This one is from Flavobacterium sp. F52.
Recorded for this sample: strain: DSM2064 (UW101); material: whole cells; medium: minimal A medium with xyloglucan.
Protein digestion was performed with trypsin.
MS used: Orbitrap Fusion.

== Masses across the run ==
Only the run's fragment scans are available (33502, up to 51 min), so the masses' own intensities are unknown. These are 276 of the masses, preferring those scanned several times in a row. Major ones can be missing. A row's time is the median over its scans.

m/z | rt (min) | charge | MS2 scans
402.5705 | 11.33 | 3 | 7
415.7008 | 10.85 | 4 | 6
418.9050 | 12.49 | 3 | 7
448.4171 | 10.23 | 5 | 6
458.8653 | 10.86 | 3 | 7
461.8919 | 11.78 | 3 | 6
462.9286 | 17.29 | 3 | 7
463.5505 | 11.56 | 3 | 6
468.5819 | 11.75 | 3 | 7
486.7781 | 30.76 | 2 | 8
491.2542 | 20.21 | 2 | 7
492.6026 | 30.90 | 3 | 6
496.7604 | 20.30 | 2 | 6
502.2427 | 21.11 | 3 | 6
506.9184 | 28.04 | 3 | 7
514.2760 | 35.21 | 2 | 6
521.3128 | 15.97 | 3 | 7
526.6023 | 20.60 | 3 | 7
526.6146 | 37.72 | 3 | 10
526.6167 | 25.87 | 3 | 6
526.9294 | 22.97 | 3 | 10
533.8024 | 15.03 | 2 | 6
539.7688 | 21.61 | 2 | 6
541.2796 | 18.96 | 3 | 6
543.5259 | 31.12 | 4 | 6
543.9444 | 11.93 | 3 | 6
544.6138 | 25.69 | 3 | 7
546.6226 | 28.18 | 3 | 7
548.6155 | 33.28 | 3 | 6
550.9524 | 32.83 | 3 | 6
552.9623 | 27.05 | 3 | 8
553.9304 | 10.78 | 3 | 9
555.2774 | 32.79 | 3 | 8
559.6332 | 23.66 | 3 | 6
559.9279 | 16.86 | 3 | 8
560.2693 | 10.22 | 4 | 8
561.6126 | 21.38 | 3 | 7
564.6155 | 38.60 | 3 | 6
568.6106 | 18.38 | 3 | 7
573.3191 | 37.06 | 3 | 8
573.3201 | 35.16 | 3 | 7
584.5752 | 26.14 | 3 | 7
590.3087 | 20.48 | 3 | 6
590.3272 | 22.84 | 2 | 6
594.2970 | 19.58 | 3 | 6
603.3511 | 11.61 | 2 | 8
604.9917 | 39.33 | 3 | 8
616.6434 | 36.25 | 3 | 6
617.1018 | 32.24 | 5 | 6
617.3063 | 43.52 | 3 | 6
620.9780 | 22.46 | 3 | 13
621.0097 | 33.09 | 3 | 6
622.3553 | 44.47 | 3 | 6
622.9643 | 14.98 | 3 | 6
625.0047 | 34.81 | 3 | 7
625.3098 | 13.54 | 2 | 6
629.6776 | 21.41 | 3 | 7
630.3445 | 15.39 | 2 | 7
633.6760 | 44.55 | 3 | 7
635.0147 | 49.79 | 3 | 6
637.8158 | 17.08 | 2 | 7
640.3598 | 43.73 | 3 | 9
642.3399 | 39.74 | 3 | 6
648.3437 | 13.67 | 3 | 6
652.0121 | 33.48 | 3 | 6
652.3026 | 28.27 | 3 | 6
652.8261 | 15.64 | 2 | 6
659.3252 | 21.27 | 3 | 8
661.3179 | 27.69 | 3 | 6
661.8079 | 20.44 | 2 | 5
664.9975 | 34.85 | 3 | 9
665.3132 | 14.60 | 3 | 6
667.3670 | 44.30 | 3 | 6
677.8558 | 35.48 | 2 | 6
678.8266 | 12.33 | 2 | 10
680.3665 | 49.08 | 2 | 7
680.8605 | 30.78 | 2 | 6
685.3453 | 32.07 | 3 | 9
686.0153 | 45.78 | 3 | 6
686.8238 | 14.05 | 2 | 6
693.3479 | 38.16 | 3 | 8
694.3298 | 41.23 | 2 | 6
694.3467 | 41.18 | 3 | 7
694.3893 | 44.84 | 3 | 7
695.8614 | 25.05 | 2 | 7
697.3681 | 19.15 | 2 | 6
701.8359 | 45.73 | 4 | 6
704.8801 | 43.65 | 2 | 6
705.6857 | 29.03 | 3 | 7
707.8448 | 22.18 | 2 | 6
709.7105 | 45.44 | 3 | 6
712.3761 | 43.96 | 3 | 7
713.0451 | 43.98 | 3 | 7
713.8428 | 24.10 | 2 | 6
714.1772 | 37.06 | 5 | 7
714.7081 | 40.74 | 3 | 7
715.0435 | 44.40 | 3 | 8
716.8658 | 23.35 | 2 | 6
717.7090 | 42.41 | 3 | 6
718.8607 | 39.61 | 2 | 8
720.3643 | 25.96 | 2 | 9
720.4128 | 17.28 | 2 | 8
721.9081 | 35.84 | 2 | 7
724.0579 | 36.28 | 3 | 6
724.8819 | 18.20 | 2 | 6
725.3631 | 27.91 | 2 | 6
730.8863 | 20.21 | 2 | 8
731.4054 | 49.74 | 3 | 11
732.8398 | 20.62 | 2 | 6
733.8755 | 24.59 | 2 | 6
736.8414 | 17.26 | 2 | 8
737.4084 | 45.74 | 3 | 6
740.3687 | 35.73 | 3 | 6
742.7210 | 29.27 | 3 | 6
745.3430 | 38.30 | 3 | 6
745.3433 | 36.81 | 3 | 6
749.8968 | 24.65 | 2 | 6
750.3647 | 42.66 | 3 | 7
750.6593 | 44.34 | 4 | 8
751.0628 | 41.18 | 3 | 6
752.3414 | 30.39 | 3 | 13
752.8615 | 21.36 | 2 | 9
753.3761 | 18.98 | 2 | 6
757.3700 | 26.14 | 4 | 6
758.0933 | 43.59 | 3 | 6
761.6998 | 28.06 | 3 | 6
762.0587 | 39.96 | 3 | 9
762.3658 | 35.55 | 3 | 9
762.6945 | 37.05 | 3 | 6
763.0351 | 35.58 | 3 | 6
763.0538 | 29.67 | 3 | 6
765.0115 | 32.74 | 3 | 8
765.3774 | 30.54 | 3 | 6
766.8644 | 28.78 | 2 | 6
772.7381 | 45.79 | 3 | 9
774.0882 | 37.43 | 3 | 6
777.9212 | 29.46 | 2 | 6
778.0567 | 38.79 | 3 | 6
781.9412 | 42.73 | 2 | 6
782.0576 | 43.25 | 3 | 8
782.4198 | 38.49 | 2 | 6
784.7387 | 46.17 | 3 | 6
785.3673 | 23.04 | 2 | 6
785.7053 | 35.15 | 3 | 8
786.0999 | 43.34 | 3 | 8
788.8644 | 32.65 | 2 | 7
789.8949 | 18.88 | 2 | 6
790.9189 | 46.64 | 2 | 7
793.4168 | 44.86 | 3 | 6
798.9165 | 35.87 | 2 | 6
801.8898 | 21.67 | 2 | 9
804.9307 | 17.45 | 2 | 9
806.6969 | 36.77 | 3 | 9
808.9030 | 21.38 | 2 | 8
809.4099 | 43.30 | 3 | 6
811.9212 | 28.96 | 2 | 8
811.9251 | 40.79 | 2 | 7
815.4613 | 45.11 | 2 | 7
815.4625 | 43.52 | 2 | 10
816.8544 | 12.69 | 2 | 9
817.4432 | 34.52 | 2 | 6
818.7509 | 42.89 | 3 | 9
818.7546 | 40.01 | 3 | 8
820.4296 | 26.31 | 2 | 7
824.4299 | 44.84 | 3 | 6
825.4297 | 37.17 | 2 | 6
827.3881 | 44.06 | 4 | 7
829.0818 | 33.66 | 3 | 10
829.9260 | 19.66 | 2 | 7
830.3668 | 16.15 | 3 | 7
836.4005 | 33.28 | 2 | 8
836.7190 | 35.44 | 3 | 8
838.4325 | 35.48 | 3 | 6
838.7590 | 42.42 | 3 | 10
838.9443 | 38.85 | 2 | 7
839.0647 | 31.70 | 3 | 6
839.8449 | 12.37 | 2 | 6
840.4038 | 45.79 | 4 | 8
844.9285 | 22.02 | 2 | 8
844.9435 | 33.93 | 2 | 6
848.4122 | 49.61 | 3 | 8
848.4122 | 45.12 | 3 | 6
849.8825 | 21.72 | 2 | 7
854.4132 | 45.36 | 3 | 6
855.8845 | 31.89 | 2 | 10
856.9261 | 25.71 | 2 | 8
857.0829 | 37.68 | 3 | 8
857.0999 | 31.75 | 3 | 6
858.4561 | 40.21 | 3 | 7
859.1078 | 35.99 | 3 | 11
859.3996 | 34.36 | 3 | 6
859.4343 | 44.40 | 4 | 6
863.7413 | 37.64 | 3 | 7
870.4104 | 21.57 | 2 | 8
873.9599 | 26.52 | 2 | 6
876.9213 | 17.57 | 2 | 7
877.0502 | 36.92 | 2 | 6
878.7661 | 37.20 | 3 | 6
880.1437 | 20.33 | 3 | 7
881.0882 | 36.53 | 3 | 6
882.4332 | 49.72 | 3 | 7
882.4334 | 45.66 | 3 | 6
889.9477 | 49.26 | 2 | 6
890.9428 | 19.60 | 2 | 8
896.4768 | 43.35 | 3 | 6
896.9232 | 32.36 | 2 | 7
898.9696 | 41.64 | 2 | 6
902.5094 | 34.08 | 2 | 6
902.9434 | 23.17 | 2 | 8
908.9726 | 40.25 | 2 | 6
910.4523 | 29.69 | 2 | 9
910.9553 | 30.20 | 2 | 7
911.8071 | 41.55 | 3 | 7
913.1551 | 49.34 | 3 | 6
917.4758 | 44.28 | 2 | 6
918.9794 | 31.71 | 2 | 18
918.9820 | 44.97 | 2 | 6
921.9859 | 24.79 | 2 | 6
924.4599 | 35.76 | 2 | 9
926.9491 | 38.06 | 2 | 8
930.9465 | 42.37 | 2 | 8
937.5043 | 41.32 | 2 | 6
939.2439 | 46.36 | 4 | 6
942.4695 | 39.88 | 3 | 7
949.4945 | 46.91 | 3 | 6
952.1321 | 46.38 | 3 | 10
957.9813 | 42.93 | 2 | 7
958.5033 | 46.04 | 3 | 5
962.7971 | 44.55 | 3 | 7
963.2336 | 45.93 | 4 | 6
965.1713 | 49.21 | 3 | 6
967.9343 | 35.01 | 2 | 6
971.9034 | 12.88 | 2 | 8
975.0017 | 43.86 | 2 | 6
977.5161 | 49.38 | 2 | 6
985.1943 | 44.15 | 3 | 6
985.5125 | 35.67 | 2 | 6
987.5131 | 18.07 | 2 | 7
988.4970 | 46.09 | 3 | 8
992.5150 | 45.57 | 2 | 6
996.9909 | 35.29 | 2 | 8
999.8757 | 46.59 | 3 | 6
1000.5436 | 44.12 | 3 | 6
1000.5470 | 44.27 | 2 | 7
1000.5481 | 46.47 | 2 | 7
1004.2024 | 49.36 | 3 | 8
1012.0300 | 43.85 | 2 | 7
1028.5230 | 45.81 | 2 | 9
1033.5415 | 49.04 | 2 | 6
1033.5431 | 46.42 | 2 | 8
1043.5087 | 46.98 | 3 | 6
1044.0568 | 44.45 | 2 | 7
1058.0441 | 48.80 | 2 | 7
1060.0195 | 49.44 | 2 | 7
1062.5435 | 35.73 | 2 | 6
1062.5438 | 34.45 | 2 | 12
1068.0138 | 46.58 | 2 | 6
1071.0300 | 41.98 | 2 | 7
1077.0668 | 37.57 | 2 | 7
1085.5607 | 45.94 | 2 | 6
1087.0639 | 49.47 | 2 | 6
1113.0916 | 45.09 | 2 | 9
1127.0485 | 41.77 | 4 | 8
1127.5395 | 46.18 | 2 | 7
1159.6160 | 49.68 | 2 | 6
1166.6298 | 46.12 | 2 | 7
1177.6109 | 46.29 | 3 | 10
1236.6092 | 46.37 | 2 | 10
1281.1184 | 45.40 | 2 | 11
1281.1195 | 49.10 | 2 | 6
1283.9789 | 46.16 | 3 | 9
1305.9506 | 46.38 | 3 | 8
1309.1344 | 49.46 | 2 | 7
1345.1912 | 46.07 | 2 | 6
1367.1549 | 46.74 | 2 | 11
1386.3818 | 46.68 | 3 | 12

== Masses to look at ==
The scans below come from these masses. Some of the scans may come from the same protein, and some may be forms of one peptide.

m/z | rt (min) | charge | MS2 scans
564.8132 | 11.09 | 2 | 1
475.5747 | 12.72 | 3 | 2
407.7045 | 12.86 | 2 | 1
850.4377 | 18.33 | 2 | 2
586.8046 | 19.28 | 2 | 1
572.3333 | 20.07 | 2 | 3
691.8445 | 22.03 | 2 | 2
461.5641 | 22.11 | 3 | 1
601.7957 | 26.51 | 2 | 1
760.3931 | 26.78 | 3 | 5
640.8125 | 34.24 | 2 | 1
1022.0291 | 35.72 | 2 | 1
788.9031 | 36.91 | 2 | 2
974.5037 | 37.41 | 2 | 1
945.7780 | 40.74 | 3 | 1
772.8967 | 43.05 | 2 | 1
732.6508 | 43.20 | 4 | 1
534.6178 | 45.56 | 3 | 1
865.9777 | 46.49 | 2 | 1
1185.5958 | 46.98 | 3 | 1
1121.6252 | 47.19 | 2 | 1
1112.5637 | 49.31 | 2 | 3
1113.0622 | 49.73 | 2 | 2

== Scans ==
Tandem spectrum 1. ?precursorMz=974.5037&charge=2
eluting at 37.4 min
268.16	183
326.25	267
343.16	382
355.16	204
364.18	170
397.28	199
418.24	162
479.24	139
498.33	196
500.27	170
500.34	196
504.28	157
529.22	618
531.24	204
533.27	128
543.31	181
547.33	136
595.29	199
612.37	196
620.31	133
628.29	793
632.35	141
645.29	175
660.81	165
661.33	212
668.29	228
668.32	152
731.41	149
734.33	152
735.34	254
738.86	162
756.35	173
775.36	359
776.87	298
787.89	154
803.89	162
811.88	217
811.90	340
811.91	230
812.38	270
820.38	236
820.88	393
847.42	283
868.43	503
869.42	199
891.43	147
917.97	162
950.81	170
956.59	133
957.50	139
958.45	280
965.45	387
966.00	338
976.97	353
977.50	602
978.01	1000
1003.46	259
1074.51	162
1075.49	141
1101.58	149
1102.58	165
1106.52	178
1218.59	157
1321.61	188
Sequence: LVIATMTIEEINSDRDK (99%)
Peak identities:
y3 418.24
y4 533.27
y5 620.31
y6 734.33
y7 847.42
y10 1218.59
y14++ 811.88
y15++ 868.43
y16++ 917.97
b3 326.25
b4 397.28
b5 498.33
b10 1101.58
y8-H2O 958.45
parent-NH3++ 966.00
y14++ 13C 812.38
b10 13C 1102.58

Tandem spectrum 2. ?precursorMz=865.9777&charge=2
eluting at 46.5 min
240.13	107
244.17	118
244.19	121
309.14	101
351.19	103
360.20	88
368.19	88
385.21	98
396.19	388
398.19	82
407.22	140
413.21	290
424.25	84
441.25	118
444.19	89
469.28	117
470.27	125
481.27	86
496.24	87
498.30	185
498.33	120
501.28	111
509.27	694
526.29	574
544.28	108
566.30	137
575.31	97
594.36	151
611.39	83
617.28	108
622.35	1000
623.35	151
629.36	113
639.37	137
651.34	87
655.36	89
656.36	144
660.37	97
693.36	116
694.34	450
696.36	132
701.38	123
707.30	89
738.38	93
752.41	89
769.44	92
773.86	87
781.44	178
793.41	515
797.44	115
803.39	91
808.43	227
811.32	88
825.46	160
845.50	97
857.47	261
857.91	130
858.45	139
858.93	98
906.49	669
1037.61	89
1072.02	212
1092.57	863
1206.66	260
Sequence: GLAGNLLWLVESAYPK (99%)
Peak identities:
y2 244.17
y3 407.22
y6 694.34
y7 793.41
y8 906.49
y9 1092.57
b5 413.21
b6 526.29
b7 639.37
b8 825.46
b10 1037.61
b5-NH3 396.19
b6-NH3 509.27
b7-NH3 622.35
b8-NH3 808.43
a6 498.30
parent-NH3++ 857.47

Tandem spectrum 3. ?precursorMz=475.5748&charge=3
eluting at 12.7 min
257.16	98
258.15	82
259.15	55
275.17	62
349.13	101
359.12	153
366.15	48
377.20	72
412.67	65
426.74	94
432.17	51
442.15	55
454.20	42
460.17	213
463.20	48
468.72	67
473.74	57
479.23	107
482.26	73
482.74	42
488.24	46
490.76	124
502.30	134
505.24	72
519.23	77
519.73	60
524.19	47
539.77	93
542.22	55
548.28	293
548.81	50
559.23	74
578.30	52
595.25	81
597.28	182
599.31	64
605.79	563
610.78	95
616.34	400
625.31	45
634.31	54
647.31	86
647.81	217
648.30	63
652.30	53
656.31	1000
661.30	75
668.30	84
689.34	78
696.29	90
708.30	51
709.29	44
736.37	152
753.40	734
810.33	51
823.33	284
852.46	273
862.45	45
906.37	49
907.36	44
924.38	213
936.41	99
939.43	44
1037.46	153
Sequence: LTDDQVHNNIQK (99%)
From: Beta-ketoacyl-[acyl-carrier-protein] synthase III (fabH_3, A0AAC9GIB4, Flavobacterium anhuiense)
Peak identities:
y2 275.17
y4 502.30
y5 616.34
y6 753.40
y6++ 377.20
y7 852.46
y7++ 426.74
y8++ 490.76
y9++ 548.28
y10++ 605.79
y11++ 656.31
b9 1037.46
b9++ 519.23
y2-H2O 257.16
y5-NH3 599.31
y6-NH3 736.37
y9-NH3++ 539.77
y10-NH3++ 597.28
y11-H2O++ 647.31
y11-NH3++ 647.81
internal-DDQ 359.12
internal-HNN 366.15
internal-TDDQ 460.17
internal-QVHN 479.23

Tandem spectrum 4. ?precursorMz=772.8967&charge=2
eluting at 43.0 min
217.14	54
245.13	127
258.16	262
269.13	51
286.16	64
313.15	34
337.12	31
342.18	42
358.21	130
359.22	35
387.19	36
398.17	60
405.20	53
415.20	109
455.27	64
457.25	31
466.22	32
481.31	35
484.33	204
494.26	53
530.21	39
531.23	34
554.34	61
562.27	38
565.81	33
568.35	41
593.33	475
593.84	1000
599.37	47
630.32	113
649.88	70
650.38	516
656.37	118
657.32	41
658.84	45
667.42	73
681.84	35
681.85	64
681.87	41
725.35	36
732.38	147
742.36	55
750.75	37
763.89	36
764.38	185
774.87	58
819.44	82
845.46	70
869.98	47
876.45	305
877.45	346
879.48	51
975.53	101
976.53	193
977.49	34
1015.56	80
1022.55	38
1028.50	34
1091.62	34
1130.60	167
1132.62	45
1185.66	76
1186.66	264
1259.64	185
Sequence: WVEN(deam)GLLDVLEEK (99%)
From: Aldo/keto reductase (NU08_0124, A0A444W456, Flavobacterium anhuiense)
Peak identities:
y3 405.20
y6 732.38
y7 845.46
y9 1015.56
y10 1130.60
y11 1259.64
y11++ 630.32
b2 286.16
b3 415.20
y3-H2O 387.19
a2 258.16
parent-H2O++ 763.89
parent-NH3++ 764.38

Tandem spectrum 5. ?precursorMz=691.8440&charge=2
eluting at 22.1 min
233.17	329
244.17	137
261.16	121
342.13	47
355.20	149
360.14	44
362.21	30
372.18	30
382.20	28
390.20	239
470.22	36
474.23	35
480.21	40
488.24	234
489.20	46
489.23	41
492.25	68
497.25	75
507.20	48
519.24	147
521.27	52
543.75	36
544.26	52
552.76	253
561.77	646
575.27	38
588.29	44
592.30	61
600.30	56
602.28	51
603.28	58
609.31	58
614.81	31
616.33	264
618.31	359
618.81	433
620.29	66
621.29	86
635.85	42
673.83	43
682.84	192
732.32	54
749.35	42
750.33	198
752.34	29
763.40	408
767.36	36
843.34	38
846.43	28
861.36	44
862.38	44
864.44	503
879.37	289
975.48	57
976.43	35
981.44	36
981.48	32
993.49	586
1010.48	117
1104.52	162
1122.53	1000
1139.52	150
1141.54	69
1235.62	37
Sequence: FIEETFKDEPK (99%)
From: Phosphopantetheine adenylyltransferase (coaD, A0AAC9GG75, Flavobacterium anhuiense)
Peak identities:
y2 244.17
y4 488.24
y5 616.33
y6 763.40
y6++ 382.20
y7 864.44
y8 993.49
y8++ 497.25
y9 1122.53
y9++ 561.77
y10 1235.62
y10++ 618.31
b2 261.16
b3 390.20
b4 519.24
b5 620.29
b6 767.36
b8 1010.48
b9 1139.52
y3-H2O 355.20
y4-H2O 470.22
y7-H2O 846.43
y8-H2O 975.48
y9-H2O 1104.52
y9-H2O++ 552.76
y10-H2O++ 609.31
b5-H2O 602.28
b6-H2O 749.35
a2 233.17
a3 362.21
a5 592.30
parent-H2O++ 682.84
internal-DEP 342.13
internal-EET 360.14
internal-IEE 372.18
internal-EETF 507.20
y10++ 13C 618.81

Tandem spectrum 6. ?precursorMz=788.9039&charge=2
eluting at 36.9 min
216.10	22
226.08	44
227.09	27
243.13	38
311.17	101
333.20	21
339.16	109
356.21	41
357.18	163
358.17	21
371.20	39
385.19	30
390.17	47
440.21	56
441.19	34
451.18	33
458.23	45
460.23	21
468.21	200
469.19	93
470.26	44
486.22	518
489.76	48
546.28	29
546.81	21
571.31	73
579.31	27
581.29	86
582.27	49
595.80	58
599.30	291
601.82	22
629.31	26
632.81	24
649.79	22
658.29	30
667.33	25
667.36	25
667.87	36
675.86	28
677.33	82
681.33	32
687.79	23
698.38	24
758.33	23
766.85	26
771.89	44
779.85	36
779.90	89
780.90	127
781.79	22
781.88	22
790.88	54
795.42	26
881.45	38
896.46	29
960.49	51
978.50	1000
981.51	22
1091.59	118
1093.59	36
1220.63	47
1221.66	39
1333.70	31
Sequence: ENIEIPSIYFSHK (99%)
Peak identities:
y3 371.20
y5 681.33
y7 881.45
y8 978.50
y8++ 489.76
y9 1091.59
y10 1220.63
y11 1333.70
y11++ 667.36
b3 357.18
b4 486.22
b5 599.30
b8 896.46
y8-H2O 960.49
b2-H2O 226.08
b3-H2O 339.16
b4-H2O 468.21
b4-NH3 469.19
b5-H2O 581.29
b5-NH3 582.27
a2 216.10
a4 458.23
a5 571.31
parent-H2O++ 779.90
internal-IE 243.13
internal-NIEI 470.26
y11++ 13C 667.87

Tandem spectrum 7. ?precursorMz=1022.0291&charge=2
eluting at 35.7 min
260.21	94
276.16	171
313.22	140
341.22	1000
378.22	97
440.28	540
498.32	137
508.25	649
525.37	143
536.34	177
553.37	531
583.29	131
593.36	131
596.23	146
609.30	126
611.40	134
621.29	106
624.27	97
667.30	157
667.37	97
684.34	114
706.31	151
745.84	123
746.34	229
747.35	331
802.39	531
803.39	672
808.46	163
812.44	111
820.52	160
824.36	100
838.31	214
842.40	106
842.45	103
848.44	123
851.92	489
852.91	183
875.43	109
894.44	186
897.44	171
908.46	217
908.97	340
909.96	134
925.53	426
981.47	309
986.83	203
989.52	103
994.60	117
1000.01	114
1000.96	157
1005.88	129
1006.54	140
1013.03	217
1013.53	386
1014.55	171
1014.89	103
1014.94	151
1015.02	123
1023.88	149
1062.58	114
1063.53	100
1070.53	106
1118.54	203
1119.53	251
Sequence: NILVIGSEVHSTGLDMTTR (99%)
From: Beta-ketoacyl-[acyl-carrier-protein] synthase III (fabH_3, A0AAC9GIB4, Flavobacterium anhuiense)
Peak identities:
y2 276.16
y4 508.25
y8 894.44
y9 981.47
y10 1118.54
y11++ 609.30
y14++ 745.84
y15++ 802.39
y16++ 851.92
y17++ 908.46
b3 341.22
b4 440.28
b5 553.37
b9 925.53
b10 1062.58
b5-NH3 536.34
b6-NH3 593.36
b8-H2O 808.46
b17-H2O++ 875.43
a3 313.22
a5 525.37
parent-H2O++ 1013.03
parent-NH3++ 1013.53
y10 13C 1119.53

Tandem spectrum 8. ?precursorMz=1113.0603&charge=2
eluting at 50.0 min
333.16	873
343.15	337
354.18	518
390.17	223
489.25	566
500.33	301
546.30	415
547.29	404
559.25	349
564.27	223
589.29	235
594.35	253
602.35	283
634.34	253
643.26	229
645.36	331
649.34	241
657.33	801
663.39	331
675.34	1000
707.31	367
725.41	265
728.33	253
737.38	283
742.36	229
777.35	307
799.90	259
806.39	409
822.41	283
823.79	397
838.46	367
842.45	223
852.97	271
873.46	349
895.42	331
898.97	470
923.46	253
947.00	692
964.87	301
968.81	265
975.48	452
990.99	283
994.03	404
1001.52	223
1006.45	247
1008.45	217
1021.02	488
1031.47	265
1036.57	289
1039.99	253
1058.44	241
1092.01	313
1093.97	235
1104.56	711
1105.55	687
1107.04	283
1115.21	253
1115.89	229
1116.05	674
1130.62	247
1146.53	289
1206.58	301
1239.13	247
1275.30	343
Sequence: not identified

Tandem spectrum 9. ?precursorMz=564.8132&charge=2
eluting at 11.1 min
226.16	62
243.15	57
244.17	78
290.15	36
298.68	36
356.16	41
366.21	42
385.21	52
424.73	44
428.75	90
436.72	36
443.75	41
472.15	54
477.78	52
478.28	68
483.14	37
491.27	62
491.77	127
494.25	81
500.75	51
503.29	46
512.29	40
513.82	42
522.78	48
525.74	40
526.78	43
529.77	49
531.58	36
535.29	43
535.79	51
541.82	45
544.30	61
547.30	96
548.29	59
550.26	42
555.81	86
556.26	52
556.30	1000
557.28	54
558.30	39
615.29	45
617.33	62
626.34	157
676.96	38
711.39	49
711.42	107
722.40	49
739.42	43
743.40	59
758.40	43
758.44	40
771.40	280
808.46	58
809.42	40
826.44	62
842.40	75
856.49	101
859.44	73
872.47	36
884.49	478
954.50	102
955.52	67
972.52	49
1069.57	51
Sequence: RLQNNLSQR (99%)
Peak identities:
y4 503.29
y5 617.33
y7 859.44
y8 972.52
b4 512.29
b5 626.34
b6 739.42
b7 826.44
b8 954.50
y4-H2O++ 243.15
y7-NH3 842.40
b6-NH3 722.40
b7-NH3 809.42
a6 711.42
parent-H2O++ 555.81
parent-NH3++ 556.30

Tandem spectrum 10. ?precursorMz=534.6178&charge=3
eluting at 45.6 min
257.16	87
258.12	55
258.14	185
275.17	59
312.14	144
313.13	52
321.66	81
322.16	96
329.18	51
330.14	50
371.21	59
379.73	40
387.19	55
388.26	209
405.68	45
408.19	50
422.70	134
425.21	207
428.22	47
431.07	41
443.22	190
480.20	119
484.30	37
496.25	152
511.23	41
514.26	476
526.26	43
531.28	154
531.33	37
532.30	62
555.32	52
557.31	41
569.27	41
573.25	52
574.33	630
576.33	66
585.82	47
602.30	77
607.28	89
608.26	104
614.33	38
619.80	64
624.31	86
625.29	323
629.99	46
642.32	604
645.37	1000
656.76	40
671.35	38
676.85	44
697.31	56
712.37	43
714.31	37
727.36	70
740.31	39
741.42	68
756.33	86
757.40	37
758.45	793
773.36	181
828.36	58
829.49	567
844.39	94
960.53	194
Sequence: NQSLAQMALAWLQK (99%)
From: Aldo/keto reductase (NU08_0124, A0A444W456, Flavobacterium anhuiense)
Peak identities:
y2 275.17
y3 388.26
y4 574.33
y5 645.37
y6 758.45
y6++ 379.73
y7 829.49
y8 960.53
b3 330.14
b4 443.22
b5 514.26
b6 642.32
b7 773.36
b8 844.39
y2-H2O 257.16
y2-NH3 258.14
y4-NH3 557.31
y6-NH3 741.42
b4-H2O 425.21
b5-H2O 496.25
b6-H2O 624.31
b6-NH3 625.29
b7-NH3 756.33
a6 614.33
internal-AW 258.12
internal-QSL 329.18
internal-LAW 371.21

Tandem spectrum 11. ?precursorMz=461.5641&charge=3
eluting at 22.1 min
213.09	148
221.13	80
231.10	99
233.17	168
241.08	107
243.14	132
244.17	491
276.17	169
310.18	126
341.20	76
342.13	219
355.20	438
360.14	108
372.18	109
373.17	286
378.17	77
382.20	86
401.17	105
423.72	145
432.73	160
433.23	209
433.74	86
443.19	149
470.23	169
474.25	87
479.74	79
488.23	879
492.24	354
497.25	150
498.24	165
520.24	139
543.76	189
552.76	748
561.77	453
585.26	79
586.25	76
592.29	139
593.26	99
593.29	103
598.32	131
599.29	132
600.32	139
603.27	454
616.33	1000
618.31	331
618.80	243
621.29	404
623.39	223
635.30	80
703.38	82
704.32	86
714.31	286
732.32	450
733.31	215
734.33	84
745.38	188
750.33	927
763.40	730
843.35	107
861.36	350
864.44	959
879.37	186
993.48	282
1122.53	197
The same neutral mass as scan 5, in a different charge state and at about the same time. Recurring here: scan 5's y6, y6++, y7, y8, y8++, y9, y9++ and y10++.
Sequence: FIEETFKDEPK (99%)
From: Phosphopantetheine adenylyltransferase (coaD, A0AAC9GG75, Flavobacterium anhuiense)
Peak identities:
y2 244.17
y4 488.23
y5 616.33
y6 763.40
y6++ 382.20
y7 864.44
y7++ 432.73
y8 993.48
y8++ 497.25
y9 1122.53
y9++ 561.77
y10++ 618.31
b10++ 618.80
y3-H2O 355.20
y4-H2O 470.23
y5-H2O 598.32
y5-NH3 599.29
y6-H2O 745.38
y7-H2O++ 423.72
y9-H2O++ 552.76
a2 233.17
internal-IE 243.14
internal-FK 276.17
internal-DEP 342.13
internal-EET 360.14
internal-IEE 372.18
internal-KDE 373.17
internal-ETF 378.17
internal-TFKD 492.24
internal-FKDE 520.24

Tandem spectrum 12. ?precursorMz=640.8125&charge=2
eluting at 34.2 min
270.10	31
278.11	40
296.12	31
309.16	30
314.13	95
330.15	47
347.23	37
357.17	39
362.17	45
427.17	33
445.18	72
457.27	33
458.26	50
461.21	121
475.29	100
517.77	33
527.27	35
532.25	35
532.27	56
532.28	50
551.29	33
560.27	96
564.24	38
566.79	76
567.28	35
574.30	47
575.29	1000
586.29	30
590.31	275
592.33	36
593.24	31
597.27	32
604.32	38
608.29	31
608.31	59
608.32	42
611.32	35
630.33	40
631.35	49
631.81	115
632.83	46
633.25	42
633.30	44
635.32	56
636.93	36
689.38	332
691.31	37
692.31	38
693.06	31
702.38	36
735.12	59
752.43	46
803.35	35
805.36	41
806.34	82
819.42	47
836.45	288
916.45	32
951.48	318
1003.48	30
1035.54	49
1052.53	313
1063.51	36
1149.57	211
Sequence: MPTDFVDQLSK (99%)
From: Zinc metalloprotease (BB050_01441, A0AAC9D0R3, Flavobacterium anhuiense)
Peak identities:
y3 347.23
y4 475.29
y5 590.31
y6 689.38
y7 836.45
y8 951.48
y9 1052.53
y10 1149.57
y10++ 575.29
b3 330.15
b4 445.18
b6 691.31
b7 806.34
y4-H2O 457.27
y4-NH3 458.26
y7-NH3 819.42
y9-H2O++ 517.77
b4-H2O 427.17
parent-H2O++ 631.81
internal-PTD-H2O 296.12
internal-PTD 314.13
internal-DQL 357.17
internal-DFV 362.17
internal-PTDFV 560.27

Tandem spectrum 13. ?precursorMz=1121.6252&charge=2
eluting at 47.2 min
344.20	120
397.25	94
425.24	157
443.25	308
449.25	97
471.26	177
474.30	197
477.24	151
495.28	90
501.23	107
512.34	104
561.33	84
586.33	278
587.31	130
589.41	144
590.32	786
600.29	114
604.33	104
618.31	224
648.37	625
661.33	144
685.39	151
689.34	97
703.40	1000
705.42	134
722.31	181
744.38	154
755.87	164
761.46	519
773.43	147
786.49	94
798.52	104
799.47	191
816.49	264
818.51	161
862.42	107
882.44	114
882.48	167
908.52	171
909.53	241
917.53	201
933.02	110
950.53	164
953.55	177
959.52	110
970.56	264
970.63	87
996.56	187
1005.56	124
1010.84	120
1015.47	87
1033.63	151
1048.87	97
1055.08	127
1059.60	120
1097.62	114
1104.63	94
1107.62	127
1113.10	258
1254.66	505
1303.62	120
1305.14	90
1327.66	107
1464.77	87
Sequence: IETVFLLTAASTSFISSSIVR (90%)
From: Phosphopantetheine adenylyltransferase (coaD, A0AAC9GG75, Flavobacterium anhuiense)
Peak identities:
y4 474.30
y5 561.33
y6 648.37
y7 761.46
y8 908.52
y12 1254.66
b4 443.25
b5 590.32
b6 703.40
b7 816.49
b8 917.53
b10 1059.60
b4-H2O 425.24
b6-H2O 685.39
b9-H2O 970.56
parent-NH3++ 1113.10
internal-ETVF 477.24

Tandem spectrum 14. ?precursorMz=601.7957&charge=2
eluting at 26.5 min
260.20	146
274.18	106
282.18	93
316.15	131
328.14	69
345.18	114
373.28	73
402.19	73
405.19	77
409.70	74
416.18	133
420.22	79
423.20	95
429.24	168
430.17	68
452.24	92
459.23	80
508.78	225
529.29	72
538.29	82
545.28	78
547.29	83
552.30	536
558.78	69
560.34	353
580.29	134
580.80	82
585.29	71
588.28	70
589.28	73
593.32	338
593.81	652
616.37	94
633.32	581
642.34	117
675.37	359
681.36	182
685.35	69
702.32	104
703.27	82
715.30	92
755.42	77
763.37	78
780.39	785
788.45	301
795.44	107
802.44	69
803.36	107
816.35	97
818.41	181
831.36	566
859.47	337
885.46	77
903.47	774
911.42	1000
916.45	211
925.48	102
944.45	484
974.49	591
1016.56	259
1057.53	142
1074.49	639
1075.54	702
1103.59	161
Sequence: KYMFSLEER (99%)
From: Phosphopantetheine adenylyltransferase (coaD, A0AAC9GG75, Flavobacterium anhuiense)
Peak identities:
y5 633.32
y6 780.39
y7 911.42
y8 1074.49
b3 423.20
b3-H2O 405.19
Looks chimeric with: KTDGWNEILK, charge 2, m/z 602.32; its peaks: y2 260.20, y3 373.28, b5 588.28, y5 616.37, b6 702.32, y6 802.44, b7 831.36, y7 859.47, b8 944.45, y8 974.49, b9 1057.53, y9 1075.54

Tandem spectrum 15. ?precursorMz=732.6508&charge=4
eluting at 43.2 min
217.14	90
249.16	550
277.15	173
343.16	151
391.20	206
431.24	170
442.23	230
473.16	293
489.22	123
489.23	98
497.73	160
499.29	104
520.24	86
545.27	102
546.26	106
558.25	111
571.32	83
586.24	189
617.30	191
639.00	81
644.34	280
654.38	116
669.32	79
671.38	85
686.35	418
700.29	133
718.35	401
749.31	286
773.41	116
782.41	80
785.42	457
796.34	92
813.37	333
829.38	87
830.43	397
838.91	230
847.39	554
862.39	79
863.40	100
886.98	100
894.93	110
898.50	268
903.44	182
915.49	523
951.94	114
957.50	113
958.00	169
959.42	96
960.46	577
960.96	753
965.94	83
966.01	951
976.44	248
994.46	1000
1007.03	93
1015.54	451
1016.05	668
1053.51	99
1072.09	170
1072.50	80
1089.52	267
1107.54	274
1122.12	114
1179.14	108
Sequence: MLVNIDVLVTGLNNTLDKNTQENLKK (90%)
Peak identities:
y13++ 773.41
y14++ 830.43
y15++ 886.98
y16++ 915.49
y17++ 966.01
y17+++ 644.34
y18++ 1015.54
y19++ 1072.09
y21++ 1179.14
b5 571.32
b6 686.35
b7 785.42
b8 898.50
y8-NH3 957.50
y18-NH3++ 1007.03
b6-NH3 669.32
internal-NID 343.16
internal-VNID 442.23
y18++ 13C 1016.05
Looks chimeric with: YINENDINLIFETADHFK, charge 3, m/z 732.69; its peaks: b2 277.15, b3 391.20, y3 431.24, b4 520.24, y4 546.26, y5 617.30, y6 718.35, b6 749.31, y7 847.39, b7 862.39, b8 976.44, y8 994.46, b9 1089.52, y9 1107.54

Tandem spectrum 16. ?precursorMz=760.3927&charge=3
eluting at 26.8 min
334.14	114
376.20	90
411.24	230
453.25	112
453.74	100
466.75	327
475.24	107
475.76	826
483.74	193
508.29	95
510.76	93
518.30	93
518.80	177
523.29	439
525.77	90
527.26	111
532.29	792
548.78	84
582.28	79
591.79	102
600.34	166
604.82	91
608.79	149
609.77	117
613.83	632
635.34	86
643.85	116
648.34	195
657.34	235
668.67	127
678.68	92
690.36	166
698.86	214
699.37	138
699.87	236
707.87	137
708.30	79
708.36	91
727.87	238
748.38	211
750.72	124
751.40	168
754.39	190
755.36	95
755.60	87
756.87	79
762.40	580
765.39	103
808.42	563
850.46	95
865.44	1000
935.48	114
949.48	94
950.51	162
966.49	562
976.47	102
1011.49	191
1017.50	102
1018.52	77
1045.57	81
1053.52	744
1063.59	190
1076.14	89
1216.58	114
Sequence: KLHEQNVTLYSTGGTQDFIK (90%)
Peak identities:
y6 751.40
y6++ 376.20
y7 808.42
y8 865.44
y9 966.49
y9++ 483.74
y10 1053.52
y10++ 527.26
y11 1216.58
y11++ 608.79
y14++ 765.39
b4 508.29
b8 950.51
b8++ 475.76
b9 1063.59
b9++ 532.29
b10++ 613.83
b11++ 657.34
b12++ 707.87
y9-NH3++ 475.24
y14-NH3++ 756.87
b8-H2O++ 466.75
b9-H2O 1045.57
b9-H2O++ 523.29
b10-H2O++ 604.82
b11-H2O++ 648.34
b12-H2O++ 698.86
b13-NH3++ 727.87
parent-H2O+++ 754.39

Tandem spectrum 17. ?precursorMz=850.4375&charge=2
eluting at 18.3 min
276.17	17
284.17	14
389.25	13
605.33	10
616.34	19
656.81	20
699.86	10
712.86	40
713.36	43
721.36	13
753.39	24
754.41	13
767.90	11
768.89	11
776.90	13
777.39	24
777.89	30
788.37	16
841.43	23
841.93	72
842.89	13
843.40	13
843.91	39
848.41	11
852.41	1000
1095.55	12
Compared with scan 3, the neutral mass is about 275.16 Da heavier. Recurring here: scan 3's y5 and y6. Shifted by that mass, divided by the ion's charge: that scan's b9++ to 656.81 (b11++ here).
Sequence: FKLTDDQVHNNIQK (99%)
From: Beta-ketoacyl-[acyl-carrier-protein] synthase III (fabH_3, A0AAC9GIB4, Flavobacterium anhuiense)
Peak identities:
y5 616.34
y6 753.39
y9 1095.55
y12++ 712.86
y13++ 776.90
b2 276.17
b3 389.25
b5 605.33
b7 848.41
b11++ 656.81
b12++ 713.36
b13++ 777.39
y13-H2O++ 767.90
parent-H2O++ 841.43
parent-NH3++ 841.93
b13++ 13C 777.89

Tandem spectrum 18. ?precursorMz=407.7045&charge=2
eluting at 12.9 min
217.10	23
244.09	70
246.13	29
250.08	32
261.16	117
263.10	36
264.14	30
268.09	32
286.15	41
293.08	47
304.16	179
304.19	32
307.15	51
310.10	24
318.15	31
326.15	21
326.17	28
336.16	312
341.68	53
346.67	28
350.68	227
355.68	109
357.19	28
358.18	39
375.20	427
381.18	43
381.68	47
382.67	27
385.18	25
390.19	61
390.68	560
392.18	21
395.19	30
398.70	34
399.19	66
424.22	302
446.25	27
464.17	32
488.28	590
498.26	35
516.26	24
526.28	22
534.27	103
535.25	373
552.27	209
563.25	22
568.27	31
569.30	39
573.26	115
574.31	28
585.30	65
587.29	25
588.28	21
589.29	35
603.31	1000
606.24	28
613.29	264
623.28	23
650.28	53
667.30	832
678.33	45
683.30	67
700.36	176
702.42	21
Sequence: NPDLAER (98%)
Peak identities:
y2 304.16
y3 375.20
y4 488.28
y5 603.31
y6 700.36
y6++ 350.68
y5-H2O 585.30
y6-H2O++ 341.68
b3-NH3 310.10
parent-H2O++ 398.70
parent-NH3++ 399.19
internal-PDL 326.17
Looks chimeric with: FDQYGGK, charge 2, m/z 407.69; its peaks: y3 261.16, b2 263.10, y4 424.22, y5 552.27, y6 667.30

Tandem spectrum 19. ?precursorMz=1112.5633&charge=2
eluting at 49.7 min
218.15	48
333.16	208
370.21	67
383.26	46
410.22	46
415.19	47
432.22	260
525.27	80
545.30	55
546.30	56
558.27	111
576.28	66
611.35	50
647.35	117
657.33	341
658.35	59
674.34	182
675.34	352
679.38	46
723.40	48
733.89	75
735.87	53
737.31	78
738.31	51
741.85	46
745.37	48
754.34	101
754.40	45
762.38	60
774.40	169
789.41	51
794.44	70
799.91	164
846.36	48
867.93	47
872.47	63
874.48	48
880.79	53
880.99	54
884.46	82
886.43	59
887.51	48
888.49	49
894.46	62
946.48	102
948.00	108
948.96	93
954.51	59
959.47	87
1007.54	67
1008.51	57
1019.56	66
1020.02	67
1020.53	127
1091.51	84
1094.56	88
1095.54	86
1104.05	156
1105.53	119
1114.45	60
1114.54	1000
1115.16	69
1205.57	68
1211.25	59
Sequence: NAFVGSVSSNEIFVVENNVAK (99%)
Peak identities:
y2 218.15
y5 545.30
y6 674.34
y8 872.47
y9 1019.56
y18++ 946.48
y19++ 1020.02
b3 333.16
b4 432.22
b6 576.28
b7 675.34
b8 762.38
b12 1205.57
b4-NH3 415.19
b6-H2O 558.27
b7-H2O 657.33
a7 647.35
parent-NH3++ 1104.05
y19++ 13C 1020.53

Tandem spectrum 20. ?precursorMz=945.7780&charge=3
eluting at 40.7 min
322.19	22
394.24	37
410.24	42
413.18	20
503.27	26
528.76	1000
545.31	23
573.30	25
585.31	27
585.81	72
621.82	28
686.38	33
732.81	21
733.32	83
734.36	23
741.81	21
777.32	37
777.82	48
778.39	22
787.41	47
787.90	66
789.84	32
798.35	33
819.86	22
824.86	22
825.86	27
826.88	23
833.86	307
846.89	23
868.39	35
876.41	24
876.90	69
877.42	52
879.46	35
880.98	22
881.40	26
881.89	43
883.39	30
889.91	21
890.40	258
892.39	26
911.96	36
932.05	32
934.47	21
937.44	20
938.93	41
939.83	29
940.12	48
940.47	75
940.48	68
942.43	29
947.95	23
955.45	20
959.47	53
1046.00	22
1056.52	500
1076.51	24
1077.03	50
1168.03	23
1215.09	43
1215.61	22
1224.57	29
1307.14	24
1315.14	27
Sequence: ISGMIDESMDKEQMALPPQPWEFR (90%)
From: Zinc metalloprotease (BB050_01441, A0AAC9D0R3, Flavobacterium anhuiense)
Peak identities:
y2 322.19
y5 734.36
y7 959.47
y8 1056.52
y8++ 528.76
y9++ 585.31
b14++ 798.35
b15++ 833.86
b16++ 890.40
b17++ 938.93
b14-NH3++ 789.84
b15-H2O++ 824.86
b16-H2O++ 881.40
b16-NH3++ 881.89
internal-PWE 413.18

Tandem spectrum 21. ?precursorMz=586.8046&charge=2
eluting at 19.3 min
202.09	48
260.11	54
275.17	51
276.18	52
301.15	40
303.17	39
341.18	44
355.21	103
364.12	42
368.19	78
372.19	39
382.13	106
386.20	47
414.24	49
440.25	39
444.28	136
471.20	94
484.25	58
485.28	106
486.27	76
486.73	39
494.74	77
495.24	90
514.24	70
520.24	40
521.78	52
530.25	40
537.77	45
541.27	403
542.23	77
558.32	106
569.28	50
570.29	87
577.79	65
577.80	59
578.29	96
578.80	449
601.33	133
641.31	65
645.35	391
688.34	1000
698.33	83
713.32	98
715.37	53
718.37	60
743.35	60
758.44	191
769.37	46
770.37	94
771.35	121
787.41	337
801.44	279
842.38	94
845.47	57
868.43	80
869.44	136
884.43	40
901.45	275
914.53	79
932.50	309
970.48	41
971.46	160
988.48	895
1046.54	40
Sequence: AISNVFGEHAK (99%)
Peak identities:
y3 355.21
y4 484.25
y5 541.27
y6 688.34
y7 787.41
y8 901.45
y9 988.48
y9++ 494.74
b4 386.20
y8-NH3 884.43
y9-H2O 970.48
y9-NH3 971.46
b4-H2O 368.19
parent-H2O++ 577.80
parent-NH3++ 578.29
internal-SNV 301.15
internal-ISNV 414.24
internal-FGEH 471.20
y9++ 13C 495.24

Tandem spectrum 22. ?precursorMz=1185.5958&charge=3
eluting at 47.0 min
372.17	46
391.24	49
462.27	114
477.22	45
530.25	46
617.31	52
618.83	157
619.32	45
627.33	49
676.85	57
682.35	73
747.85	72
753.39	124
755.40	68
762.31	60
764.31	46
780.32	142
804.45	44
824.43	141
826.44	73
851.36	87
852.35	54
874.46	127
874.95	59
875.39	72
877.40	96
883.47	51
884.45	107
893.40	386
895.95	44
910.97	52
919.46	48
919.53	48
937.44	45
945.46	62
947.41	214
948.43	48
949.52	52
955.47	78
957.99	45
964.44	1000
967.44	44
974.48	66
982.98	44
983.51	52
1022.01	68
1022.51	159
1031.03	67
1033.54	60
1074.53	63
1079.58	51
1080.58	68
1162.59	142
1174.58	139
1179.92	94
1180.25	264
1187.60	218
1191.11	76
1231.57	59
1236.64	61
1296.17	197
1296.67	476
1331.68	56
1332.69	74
Sequence: EEIMNYLAPLGPVYQAGTLSGNPLAMAAGYAMLK (90%)
Peak identities:
y3 391.24
y4 462.27
y6 682.35
y7 753.39
y8 824.43
y9 955.47
y12 1236.64
y12++ 618.83
y18++ 883.47
y20++ 982.98
y23++ 1162.59
y24++ 1191.11
y26++ 1296.17
y27++ 1331.68
b3 372.17
b6 780.32
b7 893.40
b8 964.44
b10 1174.58
y18-H2O++ 874.46
y18-NH3++ 874.95
y20-NH3++ 974.48
b6-H2O 762.31
b7-H2O 875.39
b8-NH3 947.41
parent-NH3+++ 1179.92
parent-NH3+++ 13C 1180.25
y26++ 13C 1296.67

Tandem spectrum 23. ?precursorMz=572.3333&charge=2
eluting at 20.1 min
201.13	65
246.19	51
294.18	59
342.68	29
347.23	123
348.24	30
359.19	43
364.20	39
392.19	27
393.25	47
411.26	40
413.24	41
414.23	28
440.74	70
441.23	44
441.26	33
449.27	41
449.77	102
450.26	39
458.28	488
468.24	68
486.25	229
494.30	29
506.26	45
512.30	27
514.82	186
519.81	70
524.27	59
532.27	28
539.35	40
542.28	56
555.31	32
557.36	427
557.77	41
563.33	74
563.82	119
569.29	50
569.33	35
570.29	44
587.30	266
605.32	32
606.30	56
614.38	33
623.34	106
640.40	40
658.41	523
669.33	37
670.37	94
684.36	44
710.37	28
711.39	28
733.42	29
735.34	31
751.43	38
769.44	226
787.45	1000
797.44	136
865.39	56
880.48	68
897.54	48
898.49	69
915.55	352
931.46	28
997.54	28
Sequence: DLKETPITVK (75%); else DLKETPLTVK (25%)
From: Zinc metalloprotease (BB050_01441, A0AAC9D0R3, Flavobacterium anhuiense)
Peak identities for the first candidate:
y3 347.23
y5 557.36
y6 658.41
y7 787.45
y8 915.55
y8++ 458.28
y9++ 514.82
b4 486.25
b5 587.30
b6 684.36
b6++ 342.68
b7 797.44
b8 898.49
b9 997.54
y5-H2O 539.35
y6-H2O 640.40
y7-H2O 769.44
y8-H2O 897.54
y8-H2O++ 449.27
y8-NH3++ 449.77
b4-H2O 468.24
b5-H2O 569.29
b8-H2O 880.48
b8-H2O++ 440.74
b8-NH3++ 441.23
a2 201.13
parent-H2O++ 563.33
parent-NH3++ 563.82
internal-KET 359.19
internal-PITV 411.26
internal-TPIT 413.24

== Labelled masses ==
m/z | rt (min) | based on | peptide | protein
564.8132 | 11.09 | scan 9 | RLQNNLSQR | -
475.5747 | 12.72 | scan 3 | LTDDQVHNNIQK | Beta-ketoacyl-[acyl-carrier-protein] synthase III (A0AAC9GIB4)
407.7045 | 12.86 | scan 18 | NPDLAER | -
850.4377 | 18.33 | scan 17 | FKLTDDQVHNNIQK | Beta-ketoacyl-[acyl-carrier-protein] synthase III (A0AAC9GIB4)
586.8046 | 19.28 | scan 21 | AISNVFGEHAK | -
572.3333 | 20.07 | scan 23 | DLKETPITVK (I or L uncertain) | Zinc metalloprotease (A0AAC9D0R3)
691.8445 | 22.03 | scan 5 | FIEETFKDEPK | coaD
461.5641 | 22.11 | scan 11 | FIEETFKDEPK | coaD
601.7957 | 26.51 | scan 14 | KYMFSLEER | coaD
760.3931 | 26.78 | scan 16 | KLHEQNVTLYSTGGTQDFIK | -
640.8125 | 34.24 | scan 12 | MPTDFVDQLSK | Zinc metalloprotease (A0AAC9D0R3)
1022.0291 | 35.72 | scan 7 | NILVIGSEVHSTGLDMTTR | Beta-ketoacyl-[acyl-carrier-protein] synthase III (A0AAC9GIB4)
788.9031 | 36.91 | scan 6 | ENIEIPSIYFSHK | -
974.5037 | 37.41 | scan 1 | LVIATMTIEEINSDRDK | -
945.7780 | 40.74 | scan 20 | ISGMIDESMDKEQMALPPQPWEFR | Zinc metalloprotease (A0AAC9D0R3)
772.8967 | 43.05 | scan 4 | WVEN(deam)GLLDVLEEK | Aldo/keto reductase (A0A444W456)
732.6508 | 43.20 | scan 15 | MLVNIDVLVTGLNNTLDKNTQENLKK | -
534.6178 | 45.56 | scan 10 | NQSLAQMALAWLQK | Aldo/keto reductase (A0A444W456)
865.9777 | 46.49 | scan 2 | GLAGNLLWLVESAYPK | -
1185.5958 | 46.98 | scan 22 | EEIMNYLAPLGPVYQAGTLSGNPLAMAAGYAMLK | -
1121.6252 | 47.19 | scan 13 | IETVFLLTAASTSFISSSIVR | coaD
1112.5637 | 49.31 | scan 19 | NAFVGSVSSNEIFVVENNVAK | -
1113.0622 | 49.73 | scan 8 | not assigned | -

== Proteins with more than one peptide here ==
- Scans 3, 7 and 17: 3 peptides of Beta-ketoacyl-[acyl-carrier-protein] synthase III (fabH_3, A0AAC9GIB4, Flavobacterium anhuiense). These scans cover residues 135-153 and 276-289 of its 335 residues.
- Scans 4 and 10: 2 peptides of Aldo/keto reductase (NU08_0124, A0A444W456, Flavobacterium anhuiense). These scans cover residues 191-203 and 263-276 of its 318 residues.
- Scans 5, 11, 13 and 14: 3 peptides of Phosphopantetheine adenylyltransferase (coaD, A0AAC9GG75, Flavobacterium anhuiense). These scans cover residues 42-50, 53-63 and 111-131 of its 152 residues.
- Scans 12, 20 and 23: 3 peptides of Zinc metalloprotease (BB050_01441, A0AAC9D0R3, Flavobacterium anhuiense). These scans cover residues 72-95, 198-208 and 274-283 of its 447 residues.